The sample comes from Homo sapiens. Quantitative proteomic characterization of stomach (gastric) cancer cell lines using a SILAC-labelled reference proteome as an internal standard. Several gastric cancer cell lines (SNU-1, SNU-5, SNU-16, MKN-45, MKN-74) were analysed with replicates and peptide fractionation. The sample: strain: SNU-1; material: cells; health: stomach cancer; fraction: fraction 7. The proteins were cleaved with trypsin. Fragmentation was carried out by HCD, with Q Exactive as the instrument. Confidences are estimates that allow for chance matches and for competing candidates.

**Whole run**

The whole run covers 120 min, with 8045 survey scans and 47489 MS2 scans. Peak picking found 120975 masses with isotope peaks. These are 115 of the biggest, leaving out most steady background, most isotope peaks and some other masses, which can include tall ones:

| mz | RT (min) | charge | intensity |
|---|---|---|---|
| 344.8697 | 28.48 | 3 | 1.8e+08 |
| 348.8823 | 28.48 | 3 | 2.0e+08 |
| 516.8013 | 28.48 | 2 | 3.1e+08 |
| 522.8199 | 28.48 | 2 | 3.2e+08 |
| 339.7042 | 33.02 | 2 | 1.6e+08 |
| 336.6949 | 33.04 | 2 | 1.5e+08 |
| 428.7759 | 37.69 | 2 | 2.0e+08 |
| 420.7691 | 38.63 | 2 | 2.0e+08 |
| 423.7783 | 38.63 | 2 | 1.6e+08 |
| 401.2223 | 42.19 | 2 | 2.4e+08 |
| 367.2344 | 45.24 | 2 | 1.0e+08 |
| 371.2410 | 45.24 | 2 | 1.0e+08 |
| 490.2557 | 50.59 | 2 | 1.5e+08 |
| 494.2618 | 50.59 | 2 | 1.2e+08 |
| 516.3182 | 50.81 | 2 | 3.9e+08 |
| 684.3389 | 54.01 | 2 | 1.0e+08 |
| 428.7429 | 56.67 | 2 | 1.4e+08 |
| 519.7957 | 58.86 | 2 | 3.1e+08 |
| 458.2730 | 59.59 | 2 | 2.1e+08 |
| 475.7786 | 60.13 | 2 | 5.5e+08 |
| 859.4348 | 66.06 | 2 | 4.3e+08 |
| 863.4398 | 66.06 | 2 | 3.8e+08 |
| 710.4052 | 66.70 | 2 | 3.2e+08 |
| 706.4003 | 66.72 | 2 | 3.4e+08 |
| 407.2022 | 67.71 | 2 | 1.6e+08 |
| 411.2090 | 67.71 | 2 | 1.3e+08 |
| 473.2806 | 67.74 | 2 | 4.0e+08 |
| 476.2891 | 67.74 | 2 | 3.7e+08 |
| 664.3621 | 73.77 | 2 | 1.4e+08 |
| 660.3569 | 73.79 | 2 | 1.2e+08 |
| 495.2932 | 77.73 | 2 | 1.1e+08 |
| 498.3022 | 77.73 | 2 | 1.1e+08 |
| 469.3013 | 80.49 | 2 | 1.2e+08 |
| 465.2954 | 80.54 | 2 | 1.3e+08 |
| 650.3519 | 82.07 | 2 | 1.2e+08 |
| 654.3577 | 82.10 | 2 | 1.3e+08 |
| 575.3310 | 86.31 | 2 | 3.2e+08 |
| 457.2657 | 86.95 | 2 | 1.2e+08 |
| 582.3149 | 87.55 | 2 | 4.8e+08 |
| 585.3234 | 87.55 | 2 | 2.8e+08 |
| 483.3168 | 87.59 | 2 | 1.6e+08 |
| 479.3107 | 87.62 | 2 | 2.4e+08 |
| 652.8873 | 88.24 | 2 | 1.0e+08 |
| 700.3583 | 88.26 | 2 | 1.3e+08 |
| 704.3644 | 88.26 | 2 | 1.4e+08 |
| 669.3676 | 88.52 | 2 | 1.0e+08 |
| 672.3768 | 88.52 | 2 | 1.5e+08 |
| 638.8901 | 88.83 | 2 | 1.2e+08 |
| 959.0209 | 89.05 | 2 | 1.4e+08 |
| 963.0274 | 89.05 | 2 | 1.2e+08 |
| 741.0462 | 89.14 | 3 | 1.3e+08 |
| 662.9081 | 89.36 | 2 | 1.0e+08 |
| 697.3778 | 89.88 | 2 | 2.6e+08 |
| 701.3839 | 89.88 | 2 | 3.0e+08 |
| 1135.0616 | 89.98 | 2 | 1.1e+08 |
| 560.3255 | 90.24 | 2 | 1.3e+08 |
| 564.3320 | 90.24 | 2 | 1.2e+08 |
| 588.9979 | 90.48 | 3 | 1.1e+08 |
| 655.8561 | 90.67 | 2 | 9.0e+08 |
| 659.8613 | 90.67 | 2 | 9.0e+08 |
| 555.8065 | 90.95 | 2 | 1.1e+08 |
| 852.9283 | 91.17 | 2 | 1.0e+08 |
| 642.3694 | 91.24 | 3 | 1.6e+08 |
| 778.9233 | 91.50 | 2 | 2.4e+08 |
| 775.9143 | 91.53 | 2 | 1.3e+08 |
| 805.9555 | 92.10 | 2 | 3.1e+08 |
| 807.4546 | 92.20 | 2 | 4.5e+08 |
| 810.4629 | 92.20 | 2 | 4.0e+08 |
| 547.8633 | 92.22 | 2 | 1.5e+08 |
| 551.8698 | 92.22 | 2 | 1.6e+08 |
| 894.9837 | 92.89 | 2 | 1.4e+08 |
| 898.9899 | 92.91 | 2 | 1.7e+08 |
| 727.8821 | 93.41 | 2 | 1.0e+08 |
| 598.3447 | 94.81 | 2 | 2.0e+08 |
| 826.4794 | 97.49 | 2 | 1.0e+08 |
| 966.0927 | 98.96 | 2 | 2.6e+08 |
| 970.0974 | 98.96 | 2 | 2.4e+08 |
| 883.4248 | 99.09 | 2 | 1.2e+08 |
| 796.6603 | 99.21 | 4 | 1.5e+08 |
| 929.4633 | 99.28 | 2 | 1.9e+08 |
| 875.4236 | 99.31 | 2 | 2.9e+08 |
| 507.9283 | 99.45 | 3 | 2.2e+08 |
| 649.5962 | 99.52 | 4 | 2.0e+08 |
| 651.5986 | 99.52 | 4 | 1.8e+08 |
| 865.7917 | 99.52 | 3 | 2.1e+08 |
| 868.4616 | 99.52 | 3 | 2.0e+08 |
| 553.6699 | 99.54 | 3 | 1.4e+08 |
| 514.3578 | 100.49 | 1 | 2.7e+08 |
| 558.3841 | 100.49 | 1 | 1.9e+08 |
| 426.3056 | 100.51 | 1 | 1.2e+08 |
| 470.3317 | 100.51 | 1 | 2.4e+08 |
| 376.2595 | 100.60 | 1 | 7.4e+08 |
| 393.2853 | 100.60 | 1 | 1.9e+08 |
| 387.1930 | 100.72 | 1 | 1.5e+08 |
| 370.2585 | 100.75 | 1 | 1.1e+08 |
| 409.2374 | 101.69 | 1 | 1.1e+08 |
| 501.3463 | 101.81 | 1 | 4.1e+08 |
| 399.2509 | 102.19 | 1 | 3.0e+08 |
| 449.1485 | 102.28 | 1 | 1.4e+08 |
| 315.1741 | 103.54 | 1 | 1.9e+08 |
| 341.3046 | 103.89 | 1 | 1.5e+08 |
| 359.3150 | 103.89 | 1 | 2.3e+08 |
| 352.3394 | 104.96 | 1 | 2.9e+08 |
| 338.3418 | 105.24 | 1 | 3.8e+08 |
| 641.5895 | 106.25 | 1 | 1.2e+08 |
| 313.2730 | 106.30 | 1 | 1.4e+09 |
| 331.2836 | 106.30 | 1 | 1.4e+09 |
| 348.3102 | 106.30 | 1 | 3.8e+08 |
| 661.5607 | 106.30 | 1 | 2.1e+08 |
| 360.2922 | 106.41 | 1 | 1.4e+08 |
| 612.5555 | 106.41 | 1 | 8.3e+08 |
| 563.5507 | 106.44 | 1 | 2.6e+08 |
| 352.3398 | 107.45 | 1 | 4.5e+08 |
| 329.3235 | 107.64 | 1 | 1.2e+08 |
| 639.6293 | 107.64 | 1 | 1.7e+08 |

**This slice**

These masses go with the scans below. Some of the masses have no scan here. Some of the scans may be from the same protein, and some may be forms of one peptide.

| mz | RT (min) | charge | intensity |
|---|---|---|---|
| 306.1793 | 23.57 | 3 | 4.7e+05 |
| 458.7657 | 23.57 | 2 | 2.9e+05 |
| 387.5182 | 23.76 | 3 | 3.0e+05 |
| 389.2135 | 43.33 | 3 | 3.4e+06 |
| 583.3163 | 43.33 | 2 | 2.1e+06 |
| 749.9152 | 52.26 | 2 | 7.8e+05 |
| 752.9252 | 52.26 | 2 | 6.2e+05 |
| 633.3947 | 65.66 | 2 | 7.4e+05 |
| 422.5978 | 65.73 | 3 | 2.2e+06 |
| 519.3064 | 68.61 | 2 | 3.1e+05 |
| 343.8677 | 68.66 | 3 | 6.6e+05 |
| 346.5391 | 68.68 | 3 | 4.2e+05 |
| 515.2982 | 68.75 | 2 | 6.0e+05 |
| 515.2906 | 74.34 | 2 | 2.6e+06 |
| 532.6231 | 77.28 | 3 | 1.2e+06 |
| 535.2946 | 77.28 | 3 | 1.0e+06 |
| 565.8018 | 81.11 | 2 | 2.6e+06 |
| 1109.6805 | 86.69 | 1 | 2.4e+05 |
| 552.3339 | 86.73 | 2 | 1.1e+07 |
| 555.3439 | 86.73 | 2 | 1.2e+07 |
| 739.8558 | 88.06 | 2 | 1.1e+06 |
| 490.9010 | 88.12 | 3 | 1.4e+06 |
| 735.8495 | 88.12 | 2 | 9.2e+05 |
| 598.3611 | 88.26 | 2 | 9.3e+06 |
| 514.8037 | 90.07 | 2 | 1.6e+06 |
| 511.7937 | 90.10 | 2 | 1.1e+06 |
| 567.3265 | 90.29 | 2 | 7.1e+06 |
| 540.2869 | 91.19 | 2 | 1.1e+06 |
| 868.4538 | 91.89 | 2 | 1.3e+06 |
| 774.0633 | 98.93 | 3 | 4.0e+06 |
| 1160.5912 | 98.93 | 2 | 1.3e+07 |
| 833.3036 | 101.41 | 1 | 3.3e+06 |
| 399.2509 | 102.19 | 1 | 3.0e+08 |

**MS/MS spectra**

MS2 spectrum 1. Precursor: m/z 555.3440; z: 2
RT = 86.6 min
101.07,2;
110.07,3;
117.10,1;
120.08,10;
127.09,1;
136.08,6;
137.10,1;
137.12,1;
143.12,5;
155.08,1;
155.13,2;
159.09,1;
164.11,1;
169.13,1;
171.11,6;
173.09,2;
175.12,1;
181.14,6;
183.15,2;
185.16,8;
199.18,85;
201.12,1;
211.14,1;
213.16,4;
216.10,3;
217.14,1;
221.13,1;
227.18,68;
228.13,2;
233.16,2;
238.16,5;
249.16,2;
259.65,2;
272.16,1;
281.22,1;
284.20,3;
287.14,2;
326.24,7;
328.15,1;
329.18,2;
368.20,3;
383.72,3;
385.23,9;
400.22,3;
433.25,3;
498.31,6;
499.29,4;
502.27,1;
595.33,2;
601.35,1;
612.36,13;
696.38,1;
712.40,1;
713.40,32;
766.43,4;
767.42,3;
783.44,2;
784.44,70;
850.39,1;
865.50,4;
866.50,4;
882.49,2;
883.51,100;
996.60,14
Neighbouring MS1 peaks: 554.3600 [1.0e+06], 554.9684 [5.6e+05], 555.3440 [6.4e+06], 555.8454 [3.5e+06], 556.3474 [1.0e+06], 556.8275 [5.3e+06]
Assignment: ILVATNLFGR[+6.0201], 0.99
Source protein: ATP-dependent RNA helicase DDX39A (DDX39A, O00148) (or a close relative)
Peaks accounted for: {"181.14": "y1", "238.16": "y2", "385.23": "y3", "498.31": "y4", "612.36": "y5", "713.40": "y6", "784.44": "y7", "883.51": "y8", "996.60": "y9", "227.18": "b2", "326.24": "b3", "164.11": "y1-NH3", "221.13": "y2-NH3", "368.20": "y3-NH3", "595.33": "y5-NH3", "696.38": "y6-NH3", "766.43": "y7-H2O", "767.42": "y7-NH3", "383.72": "y7-H2O^2", "865.50": "y8-H2O", "433.25": "y8-H2O^2", "199.18": "a2", "143.12": "internal-VA-CO", "155.08": "internal-AT-H2O", "171.11": "internal-VA", "173.09": "internal-AT", "185.16": "internal-LV-CO", "213.16": "internal-LV", "216.10": "internal-TN", "228.13": "internal-NL", "272.16": "internal-VAT", "284.20": "internal-LVA", "287.14": "internal-ATN", "329.18": "internal-TNL", "400.22": "internal-ATNL", "120.08": "immonium F"}

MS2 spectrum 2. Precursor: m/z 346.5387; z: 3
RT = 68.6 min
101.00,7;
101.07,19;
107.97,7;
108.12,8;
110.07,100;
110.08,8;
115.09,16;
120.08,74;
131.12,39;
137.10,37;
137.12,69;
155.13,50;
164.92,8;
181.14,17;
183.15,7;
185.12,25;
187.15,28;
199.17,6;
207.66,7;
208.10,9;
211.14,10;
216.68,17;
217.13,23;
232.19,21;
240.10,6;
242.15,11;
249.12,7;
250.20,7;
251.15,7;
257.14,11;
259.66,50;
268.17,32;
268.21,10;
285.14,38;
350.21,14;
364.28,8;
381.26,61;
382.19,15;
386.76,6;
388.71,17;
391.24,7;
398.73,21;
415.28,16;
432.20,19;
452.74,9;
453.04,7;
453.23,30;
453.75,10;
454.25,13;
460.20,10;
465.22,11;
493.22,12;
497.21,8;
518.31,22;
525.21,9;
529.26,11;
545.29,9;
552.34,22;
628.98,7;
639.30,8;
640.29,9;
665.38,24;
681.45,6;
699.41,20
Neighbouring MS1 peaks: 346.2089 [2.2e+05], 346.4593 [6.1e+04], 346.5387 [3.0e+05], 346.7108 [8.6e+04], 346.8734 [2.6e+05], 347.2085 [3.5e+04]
Assignment: IQPFHFIK[+8.0142], 0.99
Source protein: F-box only protein 22 (FBXO22, Q8NEZ5)
Peaks accounted for: {"155.13": "y1", "268.21": "y2", "415.28": "y3", "552.34": "y4", "699.41": "y5", "350.21": "y5^2", "398.73": "y6^2", "242.15": "b2", "137.12": "y1-H2O", "250.20": "y2-H2O", "454.25": "y7-NH3^2", "382.19": "internal-PFH", "432.20": "internal-FHF", "529.26": "internal-PFHF", "545.29": "internal-FHFI", "101.07": "immonium Q", "110.07": "immonium H", "120.08": "immonium F"}

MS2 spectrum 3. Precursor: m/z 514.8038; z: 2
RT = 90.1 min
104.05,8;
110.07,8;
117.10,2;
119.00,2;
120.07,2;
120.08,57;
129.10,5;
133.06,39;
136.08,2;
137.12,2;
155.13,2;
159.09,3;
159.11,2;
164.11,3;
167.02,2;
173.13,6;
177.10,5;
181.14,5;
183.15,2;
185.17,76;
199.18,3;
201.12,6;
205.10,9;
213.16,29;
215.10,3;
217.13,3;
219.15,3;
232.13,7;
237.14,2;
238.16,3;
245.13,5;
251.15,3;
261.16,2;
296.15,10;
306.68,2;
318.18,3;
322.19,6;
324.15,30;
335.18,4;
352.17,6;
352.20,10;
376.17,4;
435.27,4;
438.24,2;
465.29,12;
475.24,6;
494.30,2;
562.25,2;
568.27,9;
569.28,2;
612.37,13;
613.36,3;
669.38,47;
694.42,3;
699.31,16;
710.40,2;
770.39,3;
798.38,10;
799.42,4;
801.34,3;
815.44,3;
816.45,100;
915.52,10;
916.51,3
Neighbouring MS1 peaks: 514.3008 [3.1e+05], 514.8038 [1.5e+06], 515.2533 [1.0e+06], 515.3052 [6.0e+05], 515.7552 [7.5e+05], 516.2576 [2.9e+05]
Assignment: LVFGFLNGR[+6.0201], 0.99
Source protein: Purine nucleoside phosphorylase (PNP, P00491)
Peaks accounted for: {"181.14": "y1", "238.16": "y2", "352.20": "y3", "465.29": "y4", "306.68": "y5^2", "669.38": "y6", "816.45": "y7", "915.52": "y8", "213.16": "b2", "164.11": "y1-NH3", "335.18": "y3-NH3", "799.42": "y7-NH3", "185.17": "a2", "177.10": "internal-FG-CO", "205.10": "internal-FG", "318.18": "internal-GFL", "352.17": "internal-FGF", "120.08": "immonium F"}

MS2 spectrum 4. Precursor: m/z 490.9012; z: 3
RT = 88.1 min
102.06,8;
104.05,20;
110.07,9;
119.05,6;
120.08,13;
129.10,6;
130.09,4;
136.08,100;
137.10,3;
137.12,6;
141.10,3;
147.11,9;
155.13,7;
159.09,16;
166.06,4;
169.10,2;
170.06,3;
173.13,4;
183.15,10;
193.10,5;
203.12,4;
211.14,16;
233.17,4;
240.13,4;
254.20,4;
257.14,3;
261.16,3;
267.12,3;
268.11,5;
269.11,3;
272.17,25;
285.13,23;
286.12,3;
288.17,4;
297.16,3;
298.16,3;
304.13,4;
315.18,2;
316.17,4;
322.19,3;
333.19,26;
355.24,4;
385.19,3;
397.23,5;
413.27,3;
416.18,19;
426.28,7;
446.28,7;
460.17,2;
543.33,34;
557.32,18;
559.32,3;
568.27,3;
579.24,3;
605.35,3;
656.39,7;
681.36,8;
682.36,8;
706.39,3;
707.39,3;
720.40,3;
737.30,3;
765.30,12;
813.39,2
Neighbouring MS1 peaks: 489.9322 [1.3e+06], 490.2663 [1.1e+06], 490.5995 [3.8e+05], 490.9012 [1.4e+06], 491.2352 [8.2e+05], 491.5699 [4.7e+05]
Assignment: FHMYEGYPLWK, 0.99
Source protein: Purine nucleoside phosphorylase (PNP, P00491)
Peaks accounted for: {"147.11": "y1", "333.19": "y2", "446.28": "y3", "543.33": "y4", "272.17": "y4^2", "706.39": "y5", "285.13": "b2", "416.18": "b3", "579.24": "b4", "765.30": "b6", "129.10": "y1-H2O", "130.09": "y1-NH3", "315.18": "y2-H2O", "316.17": "y2-NH3", "257.14": "a2", "183.15": "internal-PL-CO", "211.14": "internal-PL", "269.11": "internal-HM", "397.23": "internal-PLW", "102.06": "immonium E", "104.05": "immonium M", "110.07": "immonium H", "120.08": "immonium F", "136.08": "immonium Y", "159.09": "immonium W"}

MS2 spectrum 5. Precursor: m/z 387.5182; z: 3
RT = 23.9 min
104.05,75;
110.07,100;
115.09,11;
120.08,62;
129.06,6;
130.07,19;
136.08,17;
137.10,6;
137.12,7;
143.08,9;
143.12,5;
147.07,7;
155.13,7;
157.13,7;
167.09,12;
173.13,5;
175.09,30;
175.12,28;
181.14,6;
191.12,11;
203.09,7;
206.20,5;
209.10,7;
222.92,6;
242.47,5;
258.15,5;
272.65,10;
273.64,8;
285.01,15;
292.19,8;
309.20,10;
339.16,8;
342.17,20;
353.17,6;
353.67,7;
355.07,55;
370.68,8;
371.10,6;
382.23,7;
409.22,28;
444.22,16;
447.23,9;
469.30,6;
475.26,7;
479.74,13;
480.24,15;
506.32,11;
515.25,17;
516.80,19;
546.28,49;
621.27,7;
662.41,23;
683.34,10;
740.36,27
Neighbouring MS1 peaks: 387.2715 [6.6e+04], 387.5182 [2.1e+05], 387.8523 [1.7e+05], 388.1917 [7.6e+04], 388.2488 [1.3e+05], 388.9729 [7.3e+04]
Assignment: MAAFGHHAYR, 0.99
Source protein: Long-chain fatty acid transport protein 1 (SLC27A1, Q6PCB7)
Peaks accounted for: {"175.12": "y1", "409.22": "y3", "546.28": "y4", "273.64": "y4^2", "683.34": "y5", "342.17": "y5^2", "740.36": "y6", "370.68": "y6^2", "444.22": "y7^2", "479.74": "y8^2", "515.25": "y9^2", "203.09": "b2", "175.09": "a2", "115.09": "internal-AA-CO", "143.08": "internal-AA", "209.10": "internal-HA", "104.05": "immonium M", "110.07": "immonium H", "120.08": "immonium F", "136.08": "immonium Y", "480.24": "y8^2 isotope"}

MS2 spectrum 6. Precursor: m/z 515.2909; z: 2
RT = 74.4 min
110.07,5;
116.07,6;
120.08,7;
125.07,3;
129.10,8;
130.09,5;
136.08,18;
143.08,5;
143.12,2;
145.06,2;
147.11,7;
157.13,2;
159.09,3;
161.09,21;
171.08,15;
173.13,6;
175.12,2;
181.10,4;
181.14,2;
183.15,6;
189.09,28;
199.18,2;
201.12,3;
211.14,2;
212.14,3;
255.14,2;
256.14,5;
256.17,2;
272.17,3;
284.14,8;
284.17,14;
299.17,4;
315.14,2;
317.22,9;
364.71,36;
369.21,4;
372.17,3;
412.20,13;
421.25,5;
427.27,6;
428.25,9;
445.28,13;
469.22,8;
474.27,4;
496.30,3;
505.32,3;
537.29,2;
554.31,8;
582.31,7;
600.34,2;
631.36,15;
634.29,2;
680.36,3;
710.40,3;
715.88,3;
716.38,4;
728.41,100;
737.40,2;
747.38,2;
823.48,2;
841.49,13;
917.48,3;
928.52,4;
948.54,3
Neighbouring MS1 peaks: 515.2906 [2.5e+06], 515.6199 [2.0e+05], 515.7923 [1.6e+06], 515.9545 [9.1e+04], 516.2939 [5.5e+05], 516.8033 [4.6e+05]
Assignment: TSLPWQGLK, 0.99
Source protein: Casein kinase I isoform alpha (CSNK1A1, P48729)
Peaks accounted for: {"147.11": "y1", "317.22": "y3", "445.28": "y4", "631.36": "y5", "728.41": "y6", "364.71": "y6^2", "841.49": "y7", "421.25": "y7^2", "928.52": "y8", "189.09": "b2", "129.10": "y1-H2O", "130.09": "y1-NH3", "427.27": "y4-H2O", "428.25": "y4-NH3", "171.08": "b2-H2O", "161.09": "a2", "173.13": "internal-SL-CO", "183.15": "internal-LP-CO", "201.12": "internal-SL", "211.14": "internal-LP", "256.14": "internal-PW-CO", "284.14": "internal-PW", "299.17": "internal-QGL", "315.14": "internal-WQ", "372.17": "internal-WQG", "412.20": "internal-PWQ", "469.22": "internal-PWQG", "582.31": "internal-PWQGL", "159.09": "immonium W"}

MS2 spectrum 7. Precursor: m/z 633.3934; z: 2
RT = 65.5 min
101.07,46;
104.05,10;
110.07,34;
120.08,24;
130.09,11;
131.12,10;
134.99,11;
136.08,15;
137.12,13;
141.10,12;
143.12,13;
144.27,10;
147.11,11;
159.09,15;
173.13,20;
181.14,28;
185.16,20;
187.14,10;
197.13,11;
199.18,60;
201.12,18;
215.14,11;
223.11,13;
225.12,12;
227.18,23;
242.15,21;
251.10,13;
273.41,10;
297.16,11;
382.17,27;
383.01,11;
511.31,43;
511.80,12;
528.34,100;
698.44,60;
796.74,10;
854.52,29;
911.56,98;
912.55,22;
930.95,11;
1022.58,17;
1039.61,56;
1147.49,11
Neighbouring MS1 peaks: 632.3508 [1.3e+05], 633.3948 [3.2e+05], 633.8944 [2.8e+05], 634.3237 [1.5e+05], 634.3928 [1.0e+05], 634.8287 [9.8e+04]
Assignment: ILQGGVGIPHIR[+6.0201], 0.99
Source protein: Casein kinase I isoform alpha (CSNK1A1, P48729)
Peaks accounted for: {"181.14": "y1", "528.34": "y4", "698.44": "y6", "911.56": "y9", "1039.61": "y10", "227.18": "b2", "511.31": "y4-NH3", "1022.58": "y10-NH3", "511.80": "y10-NH3^2", "199.18": "a2", "242.15": "internal-LQ", "101.07": "immonium Q", "110.07": "immonium H"}

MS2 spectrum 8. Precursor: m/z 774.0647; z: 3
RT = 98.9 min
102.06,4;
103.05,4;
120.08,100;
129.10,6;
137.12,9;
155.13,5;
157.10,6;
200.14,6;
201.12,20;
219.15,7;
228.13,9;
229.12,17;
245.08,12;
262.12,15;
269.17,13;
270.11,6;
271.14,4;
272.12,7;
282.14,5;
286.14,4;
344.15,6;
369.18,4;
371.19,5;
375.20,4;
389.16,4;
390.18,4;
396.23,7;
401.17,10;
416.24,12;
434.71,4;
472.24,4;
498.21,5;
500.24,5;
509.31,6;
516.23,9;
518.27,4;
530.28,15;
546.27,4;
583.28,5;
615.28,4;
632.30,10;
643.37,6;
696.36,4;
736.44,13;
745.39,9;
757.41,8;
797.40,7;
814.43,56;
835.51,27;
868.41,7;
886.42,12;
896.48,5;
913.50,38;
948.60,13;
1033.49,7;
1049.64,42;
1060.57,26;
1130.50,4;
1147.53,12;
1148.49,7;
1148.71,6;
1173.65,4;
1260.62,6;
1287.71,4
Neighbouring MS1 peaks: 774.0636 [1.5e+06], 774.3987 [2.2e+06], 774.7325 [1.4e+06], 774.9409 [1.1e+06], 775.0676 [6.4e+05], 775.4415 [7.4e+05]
Assignment: VEGTEPTTAFNLFVGNLNFNK[+8.0142], 0.99
Source protein: Nucleolin (NCL, P19338)
Peaks accounted for: {"155.13": "y1", "269.17": "y2", "416.24": "y3", "530.28": "y4", "643.37": "y5", "757.41": "y6", "814.43": "y7", "913.50": "y8", "1060.57": "y9", "1173.65": "y10", "1287.71": "y11", "229.12": "b2", "286.14": "b3", "516.23": "b5", "886.42": "b9", "1033.49": "b10", "1147.53": "b11", "1260.62": "b12", "137.12": "y1-H2O", "896.48": "y8-NH3", "369.18": "b4-H2O", "868.41": "b9-H2O", "1130.50": "b11-NH3", "201.12": "a2", "129.10": "internal-VG-CO", "157.10": "internal-VG", "200.14": "internal-NL-CO", "228.13": "internal-NL", "262.12": "internal-FN", "271.14": "internal-VGN", "371.19": "internal-PTTA", "375.20": "internal-FNL", "632.30": "internal-PTTAFN", "102.06": "immonium E", "120.08": "immonium F"}

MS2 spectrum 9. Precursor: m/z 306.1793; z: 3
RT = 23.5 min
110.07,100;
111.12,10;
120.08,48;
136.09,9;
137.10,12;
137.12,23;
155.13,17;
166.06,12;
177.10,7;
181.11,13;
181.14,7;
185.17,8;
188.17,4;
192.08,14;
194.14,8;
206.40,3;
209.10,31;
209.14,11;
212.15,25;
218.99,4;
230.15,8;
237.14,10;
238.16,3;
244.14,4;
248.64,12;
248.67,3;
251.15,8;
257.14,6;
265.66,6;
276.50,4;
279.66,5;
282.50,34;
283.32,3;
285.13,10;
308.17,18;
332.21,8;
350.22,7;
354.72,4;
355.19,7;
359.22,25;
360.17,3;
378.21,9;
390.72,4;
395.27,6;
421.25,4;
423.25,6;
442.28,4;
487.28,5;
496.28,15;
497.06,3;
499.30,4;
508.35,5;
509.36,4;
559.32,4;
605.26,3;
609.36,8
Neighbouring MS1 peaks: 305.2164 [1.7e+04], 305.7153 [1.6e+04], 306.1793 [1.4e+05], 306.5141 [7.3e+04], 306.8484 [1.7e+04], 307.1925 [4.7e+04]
Assignment: AHVLHFGK[+8.0142], 0.99
Source protein: Mini-chromosome maintenance complex-binding protein (MCMBP, Q9BTE3)
Peaks accounted for: {"155.13": "y1", "212.15": "y2", "359.22": "y3", "496.28": "y4", "248.64": "y4^2", "609.36": "y5", "354.72": "y6^2", "423.25": "y7^2", "282.50": "y7^3", "209.10": "b2", "308.17": "b3", "421.25": "b4", "279.66": "b5^2", "137.12": "y1-H2O", "194.14": "y2-H2O", "181.11": "a2", "209.14": "internal-HV-CO", "237.14": "internal-HV", "251.15": "internal-LH", "257.14": "internal-HF-CO", "285.13": "internal-HF", "350.22": "internal-HVL", "487.28": "internal-HVLH", "110.07": "immonium H", "120.08": "immonium F"}

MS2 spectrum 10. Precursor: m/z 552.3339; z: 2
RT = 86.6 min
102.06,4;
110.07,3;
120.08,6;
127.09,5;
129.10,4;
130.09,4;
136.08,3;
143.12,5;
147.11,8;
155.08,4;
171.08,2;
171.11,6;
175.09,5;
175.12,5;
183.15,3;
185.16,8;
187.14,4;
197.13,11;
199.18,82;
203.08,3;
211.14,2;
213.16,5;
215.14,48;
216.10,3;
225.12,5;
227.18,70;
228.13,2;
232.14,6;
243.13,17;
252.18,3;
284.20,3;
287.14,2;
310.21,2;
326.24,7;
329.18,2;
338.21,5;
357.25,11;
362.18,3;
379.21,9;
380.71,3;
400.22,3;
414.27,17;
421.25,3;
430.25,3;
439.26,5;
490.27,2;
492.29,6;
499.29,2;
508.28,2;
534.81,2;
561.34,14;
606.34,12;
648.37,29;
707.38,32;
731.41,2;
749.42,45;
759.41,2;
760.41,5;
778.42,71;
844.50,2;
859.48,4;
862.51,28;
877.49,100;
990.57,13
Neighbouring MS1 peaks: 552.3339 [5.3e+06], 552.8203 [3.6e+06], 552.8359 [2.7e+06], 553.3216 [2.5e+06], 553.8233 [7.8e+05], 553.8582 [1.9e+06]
Against scan 1, this peptide measures about 6.02 Da lighter. Shared peaks include that scan's b2 and b3. Moved by the same mass: that scan's y1 to 175.12, y2 to 232.14, y3 to 379.21, y4 to 492.29, y5 to 606.34.
Assignment: ILVATNLFGR, 0.99
Source protein: ATP-dependent RNA helicase DDX39A (DDX39A, O00148) (or a close relative)
Peaks accounted for: {"175.12": "y1", "232.14": "y2", "379.21": "y3", "492.29": "y4", "606.34": "y5", "707.38": "y6", "778.42": "y7", "877.49": "y8", "990.57": "y9", "227.18": "b2", "326.24": "b3", "362.18": "y3-NH3", "760.41": "y7-H2O", "380.71": "y7-H2O^2", "859.48": "y8-H2O", "430.25": "y8-H2O^2", "199.18": "a2", "143.12": "internal-VA-CO", "171.11": "internal-VA", "185.16": "internal-LV-CO", "213.16": "internal-LV", "216.10": "internal-TN", "228.13": "internal-NL", "284.20": "internal-LVA", "287.14": "internal-ATN", "329.18": "internal-TNL", "400.22": "internal-ATNL", "120.08": "immonium F"}

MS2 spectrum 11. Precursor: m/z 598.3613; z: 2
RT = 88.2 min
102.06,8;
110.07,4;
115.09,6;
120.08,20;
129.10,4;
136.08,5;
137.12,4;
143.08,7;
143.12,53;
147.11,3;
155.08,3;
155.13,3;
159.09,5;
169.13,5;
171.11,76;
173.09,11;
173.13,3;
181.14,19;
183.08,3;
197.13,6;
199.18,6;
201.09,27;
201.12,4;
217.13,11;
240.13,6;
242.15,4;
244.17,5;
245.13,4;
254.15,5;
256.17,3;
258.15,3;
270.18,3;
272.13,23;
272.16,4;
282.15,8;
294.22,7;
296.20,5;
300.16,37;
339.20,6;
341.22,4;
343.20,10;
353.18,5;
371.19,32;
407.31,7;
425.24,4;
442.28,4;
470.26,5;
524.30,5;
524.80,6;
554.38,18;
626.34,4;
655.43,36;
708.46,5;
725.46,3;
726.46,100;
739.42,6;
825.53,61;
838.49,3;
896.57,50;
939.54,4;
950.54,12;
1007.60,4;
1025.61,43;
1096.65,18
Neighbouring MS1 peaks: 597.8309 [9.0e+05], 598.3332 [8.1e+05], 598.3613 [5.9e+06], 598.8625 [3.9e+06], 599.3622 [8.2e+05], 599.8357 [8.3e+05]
Assignment: VAEAVATFLIR[+6.0201], 0.99
Source protein: Protein phosphatase methylesterase 1 (PPME1, Q9Y570)
Peaks accounted for: {"181.14": "y1", "294.22": "y2", "407.31": "y3", "554.38": "y4", "655.43": "y5", "726.46": "y6", "825.53": "y7", "896.57": "y8", "1025.61": "y9", "1096.65": "y10", "171.11": "b2", "300.16": "b3", "371.19": "b4", "470.26": "b5", "708.46": "y6-H2O", "1007.60": "y9-H2O", "282.15": "b3-H2O", "353.18": "b4-H2O", "143.12": "a2", "272.16": "a3", "343.20": "a4", "155.08": "internal-AT-H2O", "173.09": "internal-AT", "183.08": "internal-AE-H2O", "201.09": "internal-AE", "242.15": "internal-AVA", "272.13": "internal-AEA", "102.06": "immonium E", "120.08": "immonium F"}

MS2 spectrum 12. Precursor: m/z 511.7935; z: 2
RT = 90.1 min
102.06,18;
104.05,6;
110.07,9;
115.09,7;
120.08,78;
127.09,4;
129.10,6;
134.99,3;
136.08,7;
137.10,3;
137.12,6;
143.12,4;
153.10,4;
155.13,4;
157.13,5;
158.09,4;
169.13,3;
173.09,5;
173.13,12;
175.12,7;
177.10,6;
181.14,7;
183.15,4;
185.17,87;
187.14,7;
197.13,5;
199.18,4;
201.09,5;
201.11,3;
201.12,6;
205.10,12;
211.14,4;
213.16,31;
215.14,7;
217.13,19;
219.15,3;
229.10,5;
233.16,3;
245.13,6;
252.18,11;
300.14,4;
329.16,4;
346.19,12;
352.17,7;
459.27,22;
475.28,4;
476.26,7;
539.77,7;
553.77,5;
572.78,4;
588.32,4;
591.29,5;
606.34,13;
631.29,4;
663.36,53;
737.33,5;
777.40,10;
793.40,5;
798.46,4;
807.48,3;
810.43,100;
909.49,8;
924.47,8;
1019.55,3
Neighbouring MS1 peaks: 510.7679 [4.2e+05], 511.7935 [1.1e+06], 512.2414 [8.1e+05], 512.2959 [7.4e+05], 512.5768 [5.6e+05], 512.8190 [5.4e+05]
Against scan 3, the neutral mass is about 6.02 Da lighter. Recurring here: that scan's b2. Moved by the same mass: that scan's y1 to 175.12, y3 to 346.19, y4 to 459.27, y6 to 663.36, y7 to 810.43.
Assignment: LVFGFLNGR, 0.99
Source protein: Purine nucleoside phosphorylase (PNP, P00491)
Peaks accounted for: {"175.12": "y1", "346.19": "y3", "459.27": "y4", "606.34": "y5", "663.36": "y6", "810.43": "y7", "213.16": "b2", "158.09": "y1-NH3", "329.16": "y3-NH3", "793.40": "y7-NH3", "185.17": "a2", "177.10": "internal-FG-CO", "205.10": "internal-FG", "352.17": "internal-FGF", "120.08": "immonium F"}

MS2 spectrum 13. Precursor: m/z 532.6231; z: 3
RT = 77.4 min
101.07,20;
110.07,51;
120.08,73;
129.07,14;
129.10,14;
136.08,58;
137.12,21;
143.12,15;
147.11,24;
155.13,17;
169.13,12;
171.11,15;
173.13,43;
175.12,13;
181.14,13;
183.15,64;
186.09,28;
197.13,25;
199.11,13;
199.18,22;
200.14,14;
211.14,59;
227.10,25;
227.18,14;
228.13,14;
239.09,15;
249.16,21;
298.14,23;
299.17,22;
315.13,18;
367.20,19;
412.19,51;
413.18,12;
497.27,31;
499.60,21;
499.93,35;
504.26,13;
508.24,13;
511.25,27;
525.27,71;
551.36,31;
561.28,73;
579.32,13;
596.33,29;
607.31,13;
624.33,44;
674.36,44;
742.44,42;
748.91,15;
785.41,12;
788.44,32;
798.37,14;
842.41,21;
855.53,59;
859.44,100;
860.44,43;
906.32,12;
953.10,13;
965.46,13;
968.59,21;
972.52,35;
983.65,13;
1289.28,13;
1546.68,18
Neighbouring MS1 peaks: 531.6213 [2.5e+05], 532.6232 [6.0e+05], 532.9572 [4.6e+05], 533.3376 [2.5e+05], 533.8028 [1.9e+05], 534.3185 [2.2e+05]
Assignment: VPEANILGQIGHGYK, 0.99
Source protein: Short/branched chain specific acyl-CoA dehydrogenase, mitochondrial (ACADSB, P45954)
Peaks accounted for: {"147.11": "y1", "367.20": "y3", "504.26": "y4", "561.28": "y5", "674.36": "y6", "859.44": "y8", "972.52": "y9", "748.91": "y14^2", "499.60": "y14^3", "197.13": "b2", "511.25": "b5", "624.33": "b6", "129.10": "y1-H2O", "785.41": "y7-NH3", "842.41": "y8-NH3", "607.31": "b6-NH3", "169.13": "a2", "298.14": "internal-PEA", "299.17": "internal-ANI", "315.13": "internal-EAN", "412.19": "internal-PEAN", "525.27": "internal-PEANI", "101.07": "immonium Q", "110.07": "immonium H", "136.08": "immonium Y", "499.93": "y14^3 isotope"}

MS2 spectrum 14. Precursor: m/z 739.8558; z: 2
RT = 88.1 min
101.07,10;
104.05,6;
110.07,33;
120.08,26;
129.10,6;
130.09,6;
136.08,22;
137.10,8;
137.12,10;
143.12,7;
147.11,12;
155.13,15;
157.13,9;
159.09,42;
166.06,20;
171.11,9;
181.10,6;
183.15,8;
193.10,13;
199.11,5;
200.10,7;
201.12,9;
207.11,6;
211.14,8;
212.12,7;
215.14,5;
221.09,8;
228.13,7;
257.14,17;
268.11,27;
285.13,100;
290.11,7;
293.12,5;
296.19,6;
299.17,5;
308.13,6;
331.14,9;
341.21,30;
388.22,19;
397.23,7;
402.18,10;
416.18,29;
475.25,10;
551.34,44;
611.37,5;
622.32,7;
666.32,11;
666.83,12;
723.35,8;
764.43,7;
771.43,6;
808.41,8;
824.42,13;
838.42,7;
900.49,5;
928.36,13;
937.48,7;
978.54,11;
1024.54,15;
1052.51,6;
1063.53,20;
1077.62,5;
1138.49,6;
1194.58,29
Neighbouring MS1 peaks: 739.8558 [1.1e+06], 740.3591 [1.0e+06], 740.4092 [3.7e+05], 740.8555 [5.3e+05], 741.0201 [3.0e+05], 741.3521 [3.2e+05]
Relative to scan 4, this peptide measures about 8.02 Da heavier. The peaks in common include that scan's b2 and b3. Moved by the same mass: scan 4's y1 to 155.13, y2 to 341.21, y4 to 551.34.
Assignment: FHMYEGYPLWK[+8.0142], 0.99
Source protein: Purine nucleoside phosphorylase (PNP, P00491)
Peaks accounted for: {"155.13": "y1", "341.21": "y2", "551.34": "y4", "771.43": "y6", "1063.53": "y8", "1194.58": "y9", "666.32": "y10^2", "285.13": "b2", "416.18": "b3", "928.36": "b7", "1138.49": "b9", "137.12": "y1-H2O", "257.14": "a2", "183.15": "internal-PL-CO", "193.10": "internal-GY-CO", "211.14": "internal-PL", "221.09": "internal-GY", "293.12": "internal-YE", "397.23": "internal-PLW", "104.05": "immonium M", "110.07": "immonium H", "120.08": "immonium F", "136.08": "immonium Y", "159.09": "immonium W"}

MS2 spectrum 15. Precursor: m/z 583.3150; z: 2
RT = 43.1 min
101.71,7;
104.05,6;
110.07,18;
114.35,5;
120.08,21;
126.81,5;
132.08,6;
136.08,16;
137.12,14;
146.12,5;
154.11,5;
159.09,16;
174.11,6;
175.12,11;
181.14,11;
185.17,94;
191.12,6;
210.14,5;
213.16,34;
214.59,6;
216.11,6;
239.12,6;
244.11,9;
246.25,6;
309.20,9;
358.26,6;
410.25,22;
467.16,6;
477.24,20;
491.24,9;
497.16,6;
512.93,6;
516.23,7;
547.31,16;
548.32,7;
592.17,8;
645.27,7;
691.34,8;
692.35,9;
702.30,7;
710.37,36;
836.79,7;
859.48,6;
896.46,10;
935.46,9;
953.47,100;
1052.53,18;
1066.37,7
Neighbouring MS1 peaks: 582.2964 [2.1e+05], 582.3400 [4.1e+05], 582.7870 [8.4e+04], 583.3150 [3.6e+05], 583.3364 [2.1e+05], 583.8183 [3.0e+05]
Assignment: IVGWYHTGPK[+8.0142], 0.99
Source protein: 26S proteasome non-ATPase regulatory subunit 7 (PSMD7, P51665)
Peaks accounted for: {"309.20": "y3", "410.25": "y4", "547.31": "y5", "710.37": "y6", "896.46": "y7", "953.47": "y8", "477.24": "y8^2", "1052.53": "y9", "213.16": "b2", "137.12": "y1-H2O", "692.35": "y6-H2O", "935.46": "y8-H2O", "185.17": "a2", "216.11": "internal-GW-CO", "239.12": "internal-HT", "244.11": "internal-GW", "110.07": "immonium H", "136.08": "immonium Y", "159.09": "immonium W"}

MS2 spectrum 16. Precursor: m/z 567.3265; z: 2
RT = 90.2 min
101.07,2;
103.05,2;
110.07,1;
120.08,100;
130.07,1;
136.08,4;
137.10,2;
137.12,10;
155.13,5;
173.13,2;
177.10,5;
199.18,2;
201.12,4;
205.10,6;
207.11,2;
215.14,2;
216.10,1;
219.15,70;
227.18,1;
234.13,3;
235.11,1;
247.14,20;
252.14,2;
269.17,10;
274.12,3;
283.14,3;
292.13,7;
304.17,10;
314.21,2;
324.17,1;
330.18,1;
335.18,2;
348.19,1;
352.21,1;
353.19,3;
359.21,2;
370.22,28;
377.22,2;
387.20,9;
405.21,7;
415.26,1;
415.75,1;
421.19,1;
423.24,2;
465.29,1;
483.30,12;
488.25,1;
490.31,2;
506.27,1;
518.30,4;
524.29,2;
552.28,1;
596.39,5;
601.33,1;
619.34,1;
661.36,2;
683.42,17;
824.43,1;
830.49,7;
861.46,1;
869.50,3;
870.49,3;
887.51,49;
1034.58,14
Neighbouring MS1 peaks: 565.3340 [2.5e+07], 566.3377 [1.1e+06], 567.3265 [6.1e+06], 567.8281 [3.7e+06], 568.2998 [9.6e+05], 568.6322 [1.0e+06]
Assignment: VFGFSLITNK[+8.0142], 0.99
Source protein: Purine nucleoside phosphorylase (PNP, P00491)
Peaks accounted for: {"155.13": "y1", "269.17": "y2", "370.22": "y3", "483.30": "y4", "596.39": "y5", "683.42": "y6", "830.49": "y7", "415.75": "y7^2", "887.51": "y8", "1034.58": "y9", "247.14": "b2", "304.17": "b3", "137.12": "y1-H2O", "252.14": "y2-NH3", "352.21": "y3-H2O", "353.19": "y3-NH3", "465.29": "y4-H2O", "869.50": "y8-H2O", "870.49": "y8-NH3", "219.15": "a2", "173.13": "internal-SL-CO", "177.10": "internal-FG-CO", "199.18": "internal-LI-CO", "201.12": "internal-SL", "205.10": "internal-FG", "207.11": "internal-FS-CO", "215.14": "internal-IT", "216.10": "internal-TN", "227.18": "internal-LI", "235.11": "internal-FS", "274.12": "internal-GFS-H2O", "292.13": "internal-GFS", "314.21": "internal-SLI", "330.18": "internal-FSL-H2O", "348.19": "internal-FSL", "405.21": "internal-GFSL", "415.26": "internal-SLIT", "120.08": "immonium F"}

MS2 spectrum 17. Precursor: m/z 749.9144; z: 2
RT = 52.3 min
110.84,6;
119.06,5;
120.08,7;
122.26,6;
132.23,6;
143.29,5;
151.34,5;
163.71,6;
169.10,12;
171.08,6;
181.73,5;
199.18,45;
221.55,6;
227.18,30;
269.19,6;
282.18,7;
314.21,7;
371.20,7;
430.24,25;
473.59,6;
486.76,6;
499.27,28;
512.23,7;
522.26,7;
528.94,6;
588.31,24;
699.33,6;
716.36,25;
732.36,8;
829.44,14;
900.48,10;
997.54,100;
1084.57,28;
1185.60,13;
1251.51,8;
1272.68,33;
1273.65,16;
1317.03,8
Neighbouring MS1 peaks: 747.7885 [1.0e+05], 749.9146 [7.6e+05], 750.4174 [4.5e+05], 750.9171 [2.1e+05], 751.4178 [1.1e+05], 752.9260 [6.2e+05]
Assignment: LLSTSPALQGTPASR, 0.99
Source protein: Neurochondrin (NCDN, Q9UBB6)
Peaks accounted for: {"430.24": "y4", "588.31": "y6", "716.36": "y7", "829.44": "y8", "900.48": "y9", "997.54": "y10", "499.27": "y10^2", "1084.57": "y11", "1272.68": "y13", "227.18": "b2", "314.21": "b3", "199.18": "a2", "169.10": "internal-PA", "282.18": "internal-PAL"}

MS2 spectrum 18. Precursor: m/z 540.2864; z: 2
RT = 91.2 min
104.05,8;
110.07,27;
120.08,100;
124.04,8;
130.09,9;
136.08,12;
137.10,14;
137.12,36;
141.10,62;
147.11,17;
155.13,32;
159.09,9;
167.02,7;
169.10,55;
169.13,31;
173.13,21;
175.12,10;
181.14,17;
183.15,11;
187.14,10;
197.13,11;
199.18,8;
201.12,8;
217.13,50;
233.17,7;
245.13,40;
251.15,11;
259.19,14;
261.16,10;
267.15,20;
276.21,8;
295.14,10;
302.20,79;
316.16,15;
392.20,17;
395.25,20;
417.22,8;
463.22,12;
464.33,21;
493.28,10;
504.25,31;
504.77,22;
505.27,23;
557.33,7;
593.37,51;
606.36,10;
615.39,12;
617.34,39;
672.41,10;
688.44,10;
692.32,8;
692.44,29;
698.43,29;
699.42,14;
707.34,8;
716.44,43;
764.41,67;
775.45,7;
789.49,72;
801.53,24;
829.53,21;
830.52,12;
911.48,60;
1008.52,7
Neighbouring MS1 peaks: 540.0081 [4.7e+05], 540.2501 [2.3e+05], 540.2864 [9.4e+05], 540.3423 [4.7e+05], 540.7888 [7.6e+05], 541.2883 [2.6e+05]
Assignment: APFFLSDFK[+8.0142], 0.99
Source protein: Sodium bicarbonate cotransporter 3 (SLC4A7, Q9Y6M7)
Peaks accounted for: {"155.13": "y1", "302.20": "y2", "417.22": "y3", "504.25": "y4", "617.34": "y5", "764.41": "y6", "911.48": "y7", "1008.52": "y8", "504.77": "y8^2", "169.10": "b2", "316.16": "b3", "137.12": "y1-H2O", "141.10": "a2", "392.20": "internal-PFF", "463.22": "internal-FLSD", "707.34": "internal-PFFLSD", "120.08": "immonium F"}

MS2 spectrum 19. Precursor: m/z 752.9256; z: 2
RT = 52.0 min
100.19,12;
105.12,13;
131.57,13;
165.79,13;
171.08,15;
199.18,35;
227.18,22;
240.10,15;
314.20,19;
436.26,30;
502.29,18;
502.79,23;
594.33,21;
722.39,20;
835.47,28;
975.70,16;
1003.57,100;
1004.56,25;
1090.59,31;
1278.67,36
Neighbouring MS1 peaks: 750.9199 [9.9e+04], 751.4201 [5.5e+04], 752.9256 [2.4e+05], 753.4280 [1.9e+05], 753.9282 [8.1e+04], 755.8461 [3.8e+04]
Against scan 17, the neutral mass is about 6.02 Da heavier. The peaks in common include that scan's b2 and b3. Moved by the same mass: that scan's y4 to 436.26, y6 to 594.33, y7 to 722.39, y8 to 835.47, y10 to 1003.57.
Assignment: LLSTSPALQGTPASR[+6.0201], 0.99
Source protein: Neurochondrin (NCDN, Q9UBB6)
Peaks accounted for: {"436.26": "y4", "594.33": "y6", "722.39": "y7", "835.47": "y8", "1003.57": "y10", "1090.59": "y11", "1278.67": "y13", "227.18": "b2", "314.20": "b3", "502.29": "b5", "199.18": "a2"}

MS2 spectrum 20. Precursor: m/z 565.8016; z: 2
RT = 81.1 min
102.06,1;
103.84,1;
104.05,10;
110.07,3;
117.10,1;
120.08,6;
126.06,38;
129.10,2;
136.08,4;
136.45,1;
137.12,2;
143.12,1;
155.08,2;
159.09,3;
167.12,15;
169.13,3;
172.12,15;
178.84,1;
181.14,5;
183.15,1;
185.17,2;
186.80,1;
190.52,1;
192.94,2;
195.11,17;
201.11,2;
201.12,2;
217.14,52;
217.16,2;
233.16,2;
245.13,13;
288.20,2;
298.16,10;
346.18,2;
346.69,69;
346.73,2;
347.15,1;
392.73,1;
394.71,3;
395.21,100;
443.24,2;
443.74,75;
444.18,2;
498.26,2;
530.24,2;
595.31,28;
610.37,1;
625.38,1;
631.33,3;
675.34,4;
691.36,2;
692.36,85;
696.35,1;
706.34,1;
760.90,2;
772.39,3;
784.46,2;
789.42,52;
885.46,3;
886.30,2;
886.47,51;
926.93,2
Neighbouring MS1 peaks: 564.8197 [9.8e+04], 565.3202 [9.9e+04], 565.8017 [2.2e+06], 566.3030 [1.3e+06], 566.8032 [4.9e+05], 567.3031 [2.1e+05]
Assignment: MLPPPPMWR[+6.0201], 0.99
Source protein: RNA-binding protein with serine-rich domain 1 (RNPS1, Q15287)
Peaks accounted for: {"181.14": "y1", "498.26": "y3", "595.31": "y4", "298.16": "y4^2", "692.36": "y5", "346.69": "y5^2", "789.42": "y6", "395.21": "y6^2", "886.47": "y7", "443.74": "y7^2", "245.13": "b2", "675.34": "y5-NH3", "772.39": "y6-NH3", "217.14": "a2", "167.12": "internal-PP-CO", "195.11": "internal-PP", "706.34": "internal-PPPPMW", "104.05": "immonium M", "159.09": "immonium W"}

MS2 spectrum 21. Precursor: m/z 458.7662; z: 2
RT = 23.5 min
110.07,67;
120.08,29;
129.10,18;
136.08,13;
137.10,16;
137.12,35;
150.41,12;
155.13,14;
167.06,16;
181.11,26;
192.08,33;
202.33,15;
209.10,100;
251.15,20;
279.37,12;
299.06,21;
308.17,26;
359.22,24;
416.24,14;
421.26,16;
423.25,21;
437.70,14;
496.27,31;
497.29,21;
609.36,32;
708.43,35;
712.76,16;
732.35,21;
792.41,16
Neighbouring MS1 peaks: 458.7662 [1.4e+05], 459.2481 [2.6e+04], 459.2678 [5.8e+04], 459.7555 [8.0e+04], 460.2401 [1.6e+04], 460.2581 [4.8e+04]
Same neutral mass as scan 9, at another charge and at about the same time. Shared peaks include that scan's b2, b3, b4, y1, y3, y4, y5 and y7^2.
Assignment: AHVLHFGK[+8.0142], 0.99
Source protein: Mini-chromosome maintenance complex-binding protein (MCMBP, Q9BTE3)
Peaks accounted for: {"155.13": "y1", "359.22": "y3", "496.27": "y4", "609.36": "y5", "708.43": "y6", "423.25": "y7^2", "209.10": "b2", "308.17": "b3", "421.26": "b4", "137.12": "y1-H2O", "181.11": "a2", "251.15": "internal-LH", "497.29": "internal-VLHF", "110.07": "immonium H", "120.08": "immonium F"}

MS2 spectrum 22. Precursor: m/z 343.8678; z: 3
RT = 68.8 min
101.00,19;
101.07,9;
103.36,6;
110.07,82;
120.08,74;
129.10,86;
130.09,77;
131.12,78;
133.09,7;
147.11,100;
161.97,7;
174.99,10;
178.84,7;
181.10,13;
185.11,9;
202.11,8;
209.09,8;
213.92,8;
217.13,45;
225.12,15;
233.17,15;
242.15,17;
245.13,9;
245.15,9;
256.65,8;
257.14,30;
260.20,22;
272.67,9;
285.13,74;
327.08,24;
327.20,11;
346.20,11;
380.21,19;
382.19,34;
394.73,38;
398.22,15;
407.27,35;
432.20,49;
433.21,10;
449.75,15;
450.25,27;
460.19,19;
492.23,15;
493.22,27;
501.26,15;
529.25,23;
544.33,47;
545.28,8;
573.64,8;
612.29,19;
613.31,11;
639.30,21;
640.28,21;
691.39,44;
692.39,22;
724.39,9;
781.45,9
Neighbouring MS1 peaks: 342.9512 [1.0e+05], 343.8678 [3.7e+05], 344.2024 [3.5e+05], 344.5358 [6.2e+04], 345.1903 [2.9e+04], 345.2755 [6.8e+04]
Against scan 2, the neutral mass is about 8.01 Da lighter. Recurring here: scan 2's b2. Shifted by that mass: scan 2's y1 to 147.11, y2 to 260.20, y3 to 407.27, y4 to 544.33, y5 to 691.39.
Assignment: IQPFHFIK, 0.99
Source protein: F-box only protein 22 (FBXO22, Q8NEZ5)
Peaks accounted for: {"147.11": "y1", "260.20": "y2", "407.27": "y3", "544.33": "y4", "272.67": "y4^2", "691.39": "y5", "346.20": "y5^2", "394.73": "y6^2", "242.15": "b2", "129.10": "y1-H2O", "130.09": "y1-NH3", "450.25": "y7-NH3^2", "225.12": "b2-NH3", "217.13": "internal-PF-CO", "245.13": "internal-PF", "257.14": "internal-FH-CO", "285.13": "internal-FH", "382.19": "internal-PFH", "398.22": "internal-HFI", "432.20": "internal-FHF", "529.25": "internal-PFHF", "101.07": "immonium Q", "110.07": "immonium H", "120.08": "immonium F"}

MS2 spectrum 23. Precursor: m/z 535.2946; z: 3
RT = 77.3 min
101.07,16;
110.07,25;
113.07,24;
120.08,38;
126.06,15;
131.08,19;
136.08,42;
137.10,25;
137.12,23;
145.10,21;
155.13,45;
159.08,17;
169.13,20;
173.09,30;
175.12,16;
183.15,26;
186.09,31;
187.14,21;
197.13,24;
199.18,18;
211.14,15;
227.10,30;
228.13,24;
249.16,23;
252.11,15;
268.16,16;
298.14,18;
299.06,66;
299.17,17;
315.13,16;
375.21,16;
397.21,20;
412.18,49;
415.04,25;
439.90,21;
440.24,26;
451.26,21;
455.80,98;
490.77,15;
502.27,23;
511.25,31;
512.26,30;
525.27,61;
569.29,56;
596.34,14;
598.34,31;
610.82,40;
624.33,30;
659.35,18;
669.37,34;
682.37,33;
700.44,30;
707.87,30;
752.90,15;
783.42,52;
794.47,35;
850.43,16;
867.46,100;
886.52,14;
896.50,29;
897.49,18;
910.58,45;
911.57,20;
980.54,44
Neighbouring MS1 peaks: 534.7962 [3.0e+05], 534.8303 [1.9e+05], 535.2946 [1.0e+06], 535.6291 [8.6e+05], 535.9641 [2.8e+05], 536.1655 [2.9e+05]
Against scan 13, this peptide measures about 8.01 Da heavier. Recurring here: that scan's b2, b5 and b6. Shifted by that mass: that scan's y1 to 155.13, y3 to 375.21, y4 to 512.26, y5 to 569.29, y6 to 682.37.
Assignment: VPEANILGQIGHGYK[+8.0142], 0.99
Source protein: Short/branched chain specific acyl-CoA dehydrogenase, mitochondrial (ACADSB, P45954)
Peaks accounted for: {"155.13": "y1", "375.21": "y3", "512.26": "y4", "569.29": "y5", "682.37": "y6", "867.46": "y8", "980.54": "y9", "490.77": "y9^2", "752.90": "y14^2", "502.27": "y14^3", "197.13": "b2", "397.21": "b4", "511.25": "b5", "624.33": "b6", "137.12": "y1-H2O", "850.43": "y8-NH3", "169.13": "a2", "596.34": "a6", "252.11": "internal-GHG", "298.14": "internal-PEA", "315.13": "internal-EAN", "412.18": "internal-PEAN", "525.27": "internal-PEANI", "101.07": "immonium Q", "110.07": "immonium H", "136.08": "immonium Y"}

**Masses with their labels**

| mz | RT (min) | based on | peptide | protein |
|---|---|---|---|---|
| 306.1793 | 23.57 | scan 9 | AHVLHFGK[+8.0142] | MCMBP |
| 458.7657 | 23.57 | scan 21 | AHVLHFGK[+8.0142] | MCMBP |
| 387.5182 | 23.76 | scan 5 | MAAFGHHAYR | SLC27A1 |
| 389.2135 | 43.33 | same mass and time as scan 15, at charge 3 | IVGWYHTGPK[+8.0142] | PSMD7 |
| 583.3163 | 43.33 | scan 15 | IVGWYHTGPK[+8.0142] | PSMD7 |
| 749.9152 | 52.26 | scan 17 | LLSTSPALQGTPASR | NCDN |
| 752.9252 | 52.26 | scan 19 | LLSTSPALQGTPASR[+6.0201] | NCDN |
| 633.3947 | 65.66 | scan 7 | ILQGGVGIPHIR[+6.0201] | CSNK1A1 |
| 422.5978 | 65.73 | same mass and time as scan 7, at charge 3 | ILQGGVGIPHIR[+6.0201] | CSNK1A1 |
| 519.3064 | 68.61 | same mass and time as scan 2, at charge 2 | IQPFHFIK[+8.0142] | FBXO22 |
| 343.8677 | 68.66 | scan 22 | IQPFHFIK | FBXO22 |
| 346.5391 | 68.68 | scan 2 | IQPFHFIK[+8.0142] | FBXO22 |
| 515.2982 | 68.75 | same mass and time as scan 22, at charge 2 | IQPFHFIK | FBXO22 |
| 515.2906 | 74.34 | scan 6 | TSLPWQGLK | CSNK1A1 |
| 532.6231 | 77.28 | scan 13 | VPEANILGQIGHGYK | ACADSB |
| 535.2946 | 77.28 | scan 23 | VPEANILGQIGHGYK[+8.0142] | ACADSB |
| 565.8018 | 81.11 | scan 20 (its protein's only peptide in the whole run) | MLPPPPMWR[+6.0201] | RNPS1 (rests on one peptide) |
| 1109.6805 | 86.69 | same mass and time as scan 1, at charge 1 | ILVATNLFGR[+6.0201] | DDX39A (or a close relative) |
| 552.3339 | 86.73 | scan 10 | ILVATNLFGR | DDX39A (or a close relative) |
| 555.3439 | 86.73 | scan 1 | ILVATNLFGR[+6.0201] | DDX39A (or a close relative) |
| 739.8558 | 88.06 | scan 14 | FHMYEGYPLWK[+8.0142] | PNP |
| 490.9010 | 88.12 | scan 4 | FHMYEGYPLWK | PNP |
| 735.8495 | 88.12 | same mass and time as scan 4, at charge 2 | FHMYEGYPLWK | PNP |
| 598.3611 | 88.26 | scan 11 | VAEAVATFLIR[+6.0201] | PPME1 |
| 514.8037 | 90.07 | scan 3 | LVFGFLNGR[+6.0201] | PNP |
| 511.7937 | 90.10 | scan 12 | LVFGFLNGR | PNP |
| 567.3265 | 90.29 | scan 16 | VFGFSLITNK[+8.0142] | PNP |
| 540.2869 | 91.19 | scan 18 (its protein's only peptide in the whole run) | APFFLSDFK[+8.0142] | SLC4A7 (rests on one peptide) |
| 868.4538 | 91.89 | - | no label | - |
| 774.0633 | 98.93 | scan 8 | VEGTEPTTAFNLFVGNLNFNK[+8.0142] | NCL |
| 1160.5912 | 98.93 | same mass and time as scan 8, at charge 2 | VEGTEPTTAFNLFVGNLNFNK[+8.0142] | NCL |
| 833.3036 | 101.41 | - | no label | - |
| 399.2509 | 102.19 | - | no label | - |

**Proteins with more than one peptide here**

- Scans 3, 4, 12, 14 and 16: 3 peptides of Purine nucleoside phosphorylase (PNP, P00491). These scans cover residues 68-76, 85-95 and 235-244 of its 289 residues.
- Scans 6 and 7: 2 peptides of Casein kinase I isoform alpha (CSNK1A1, P48729). These scans cover residues 66-77 and 217-225 of its 337 residues.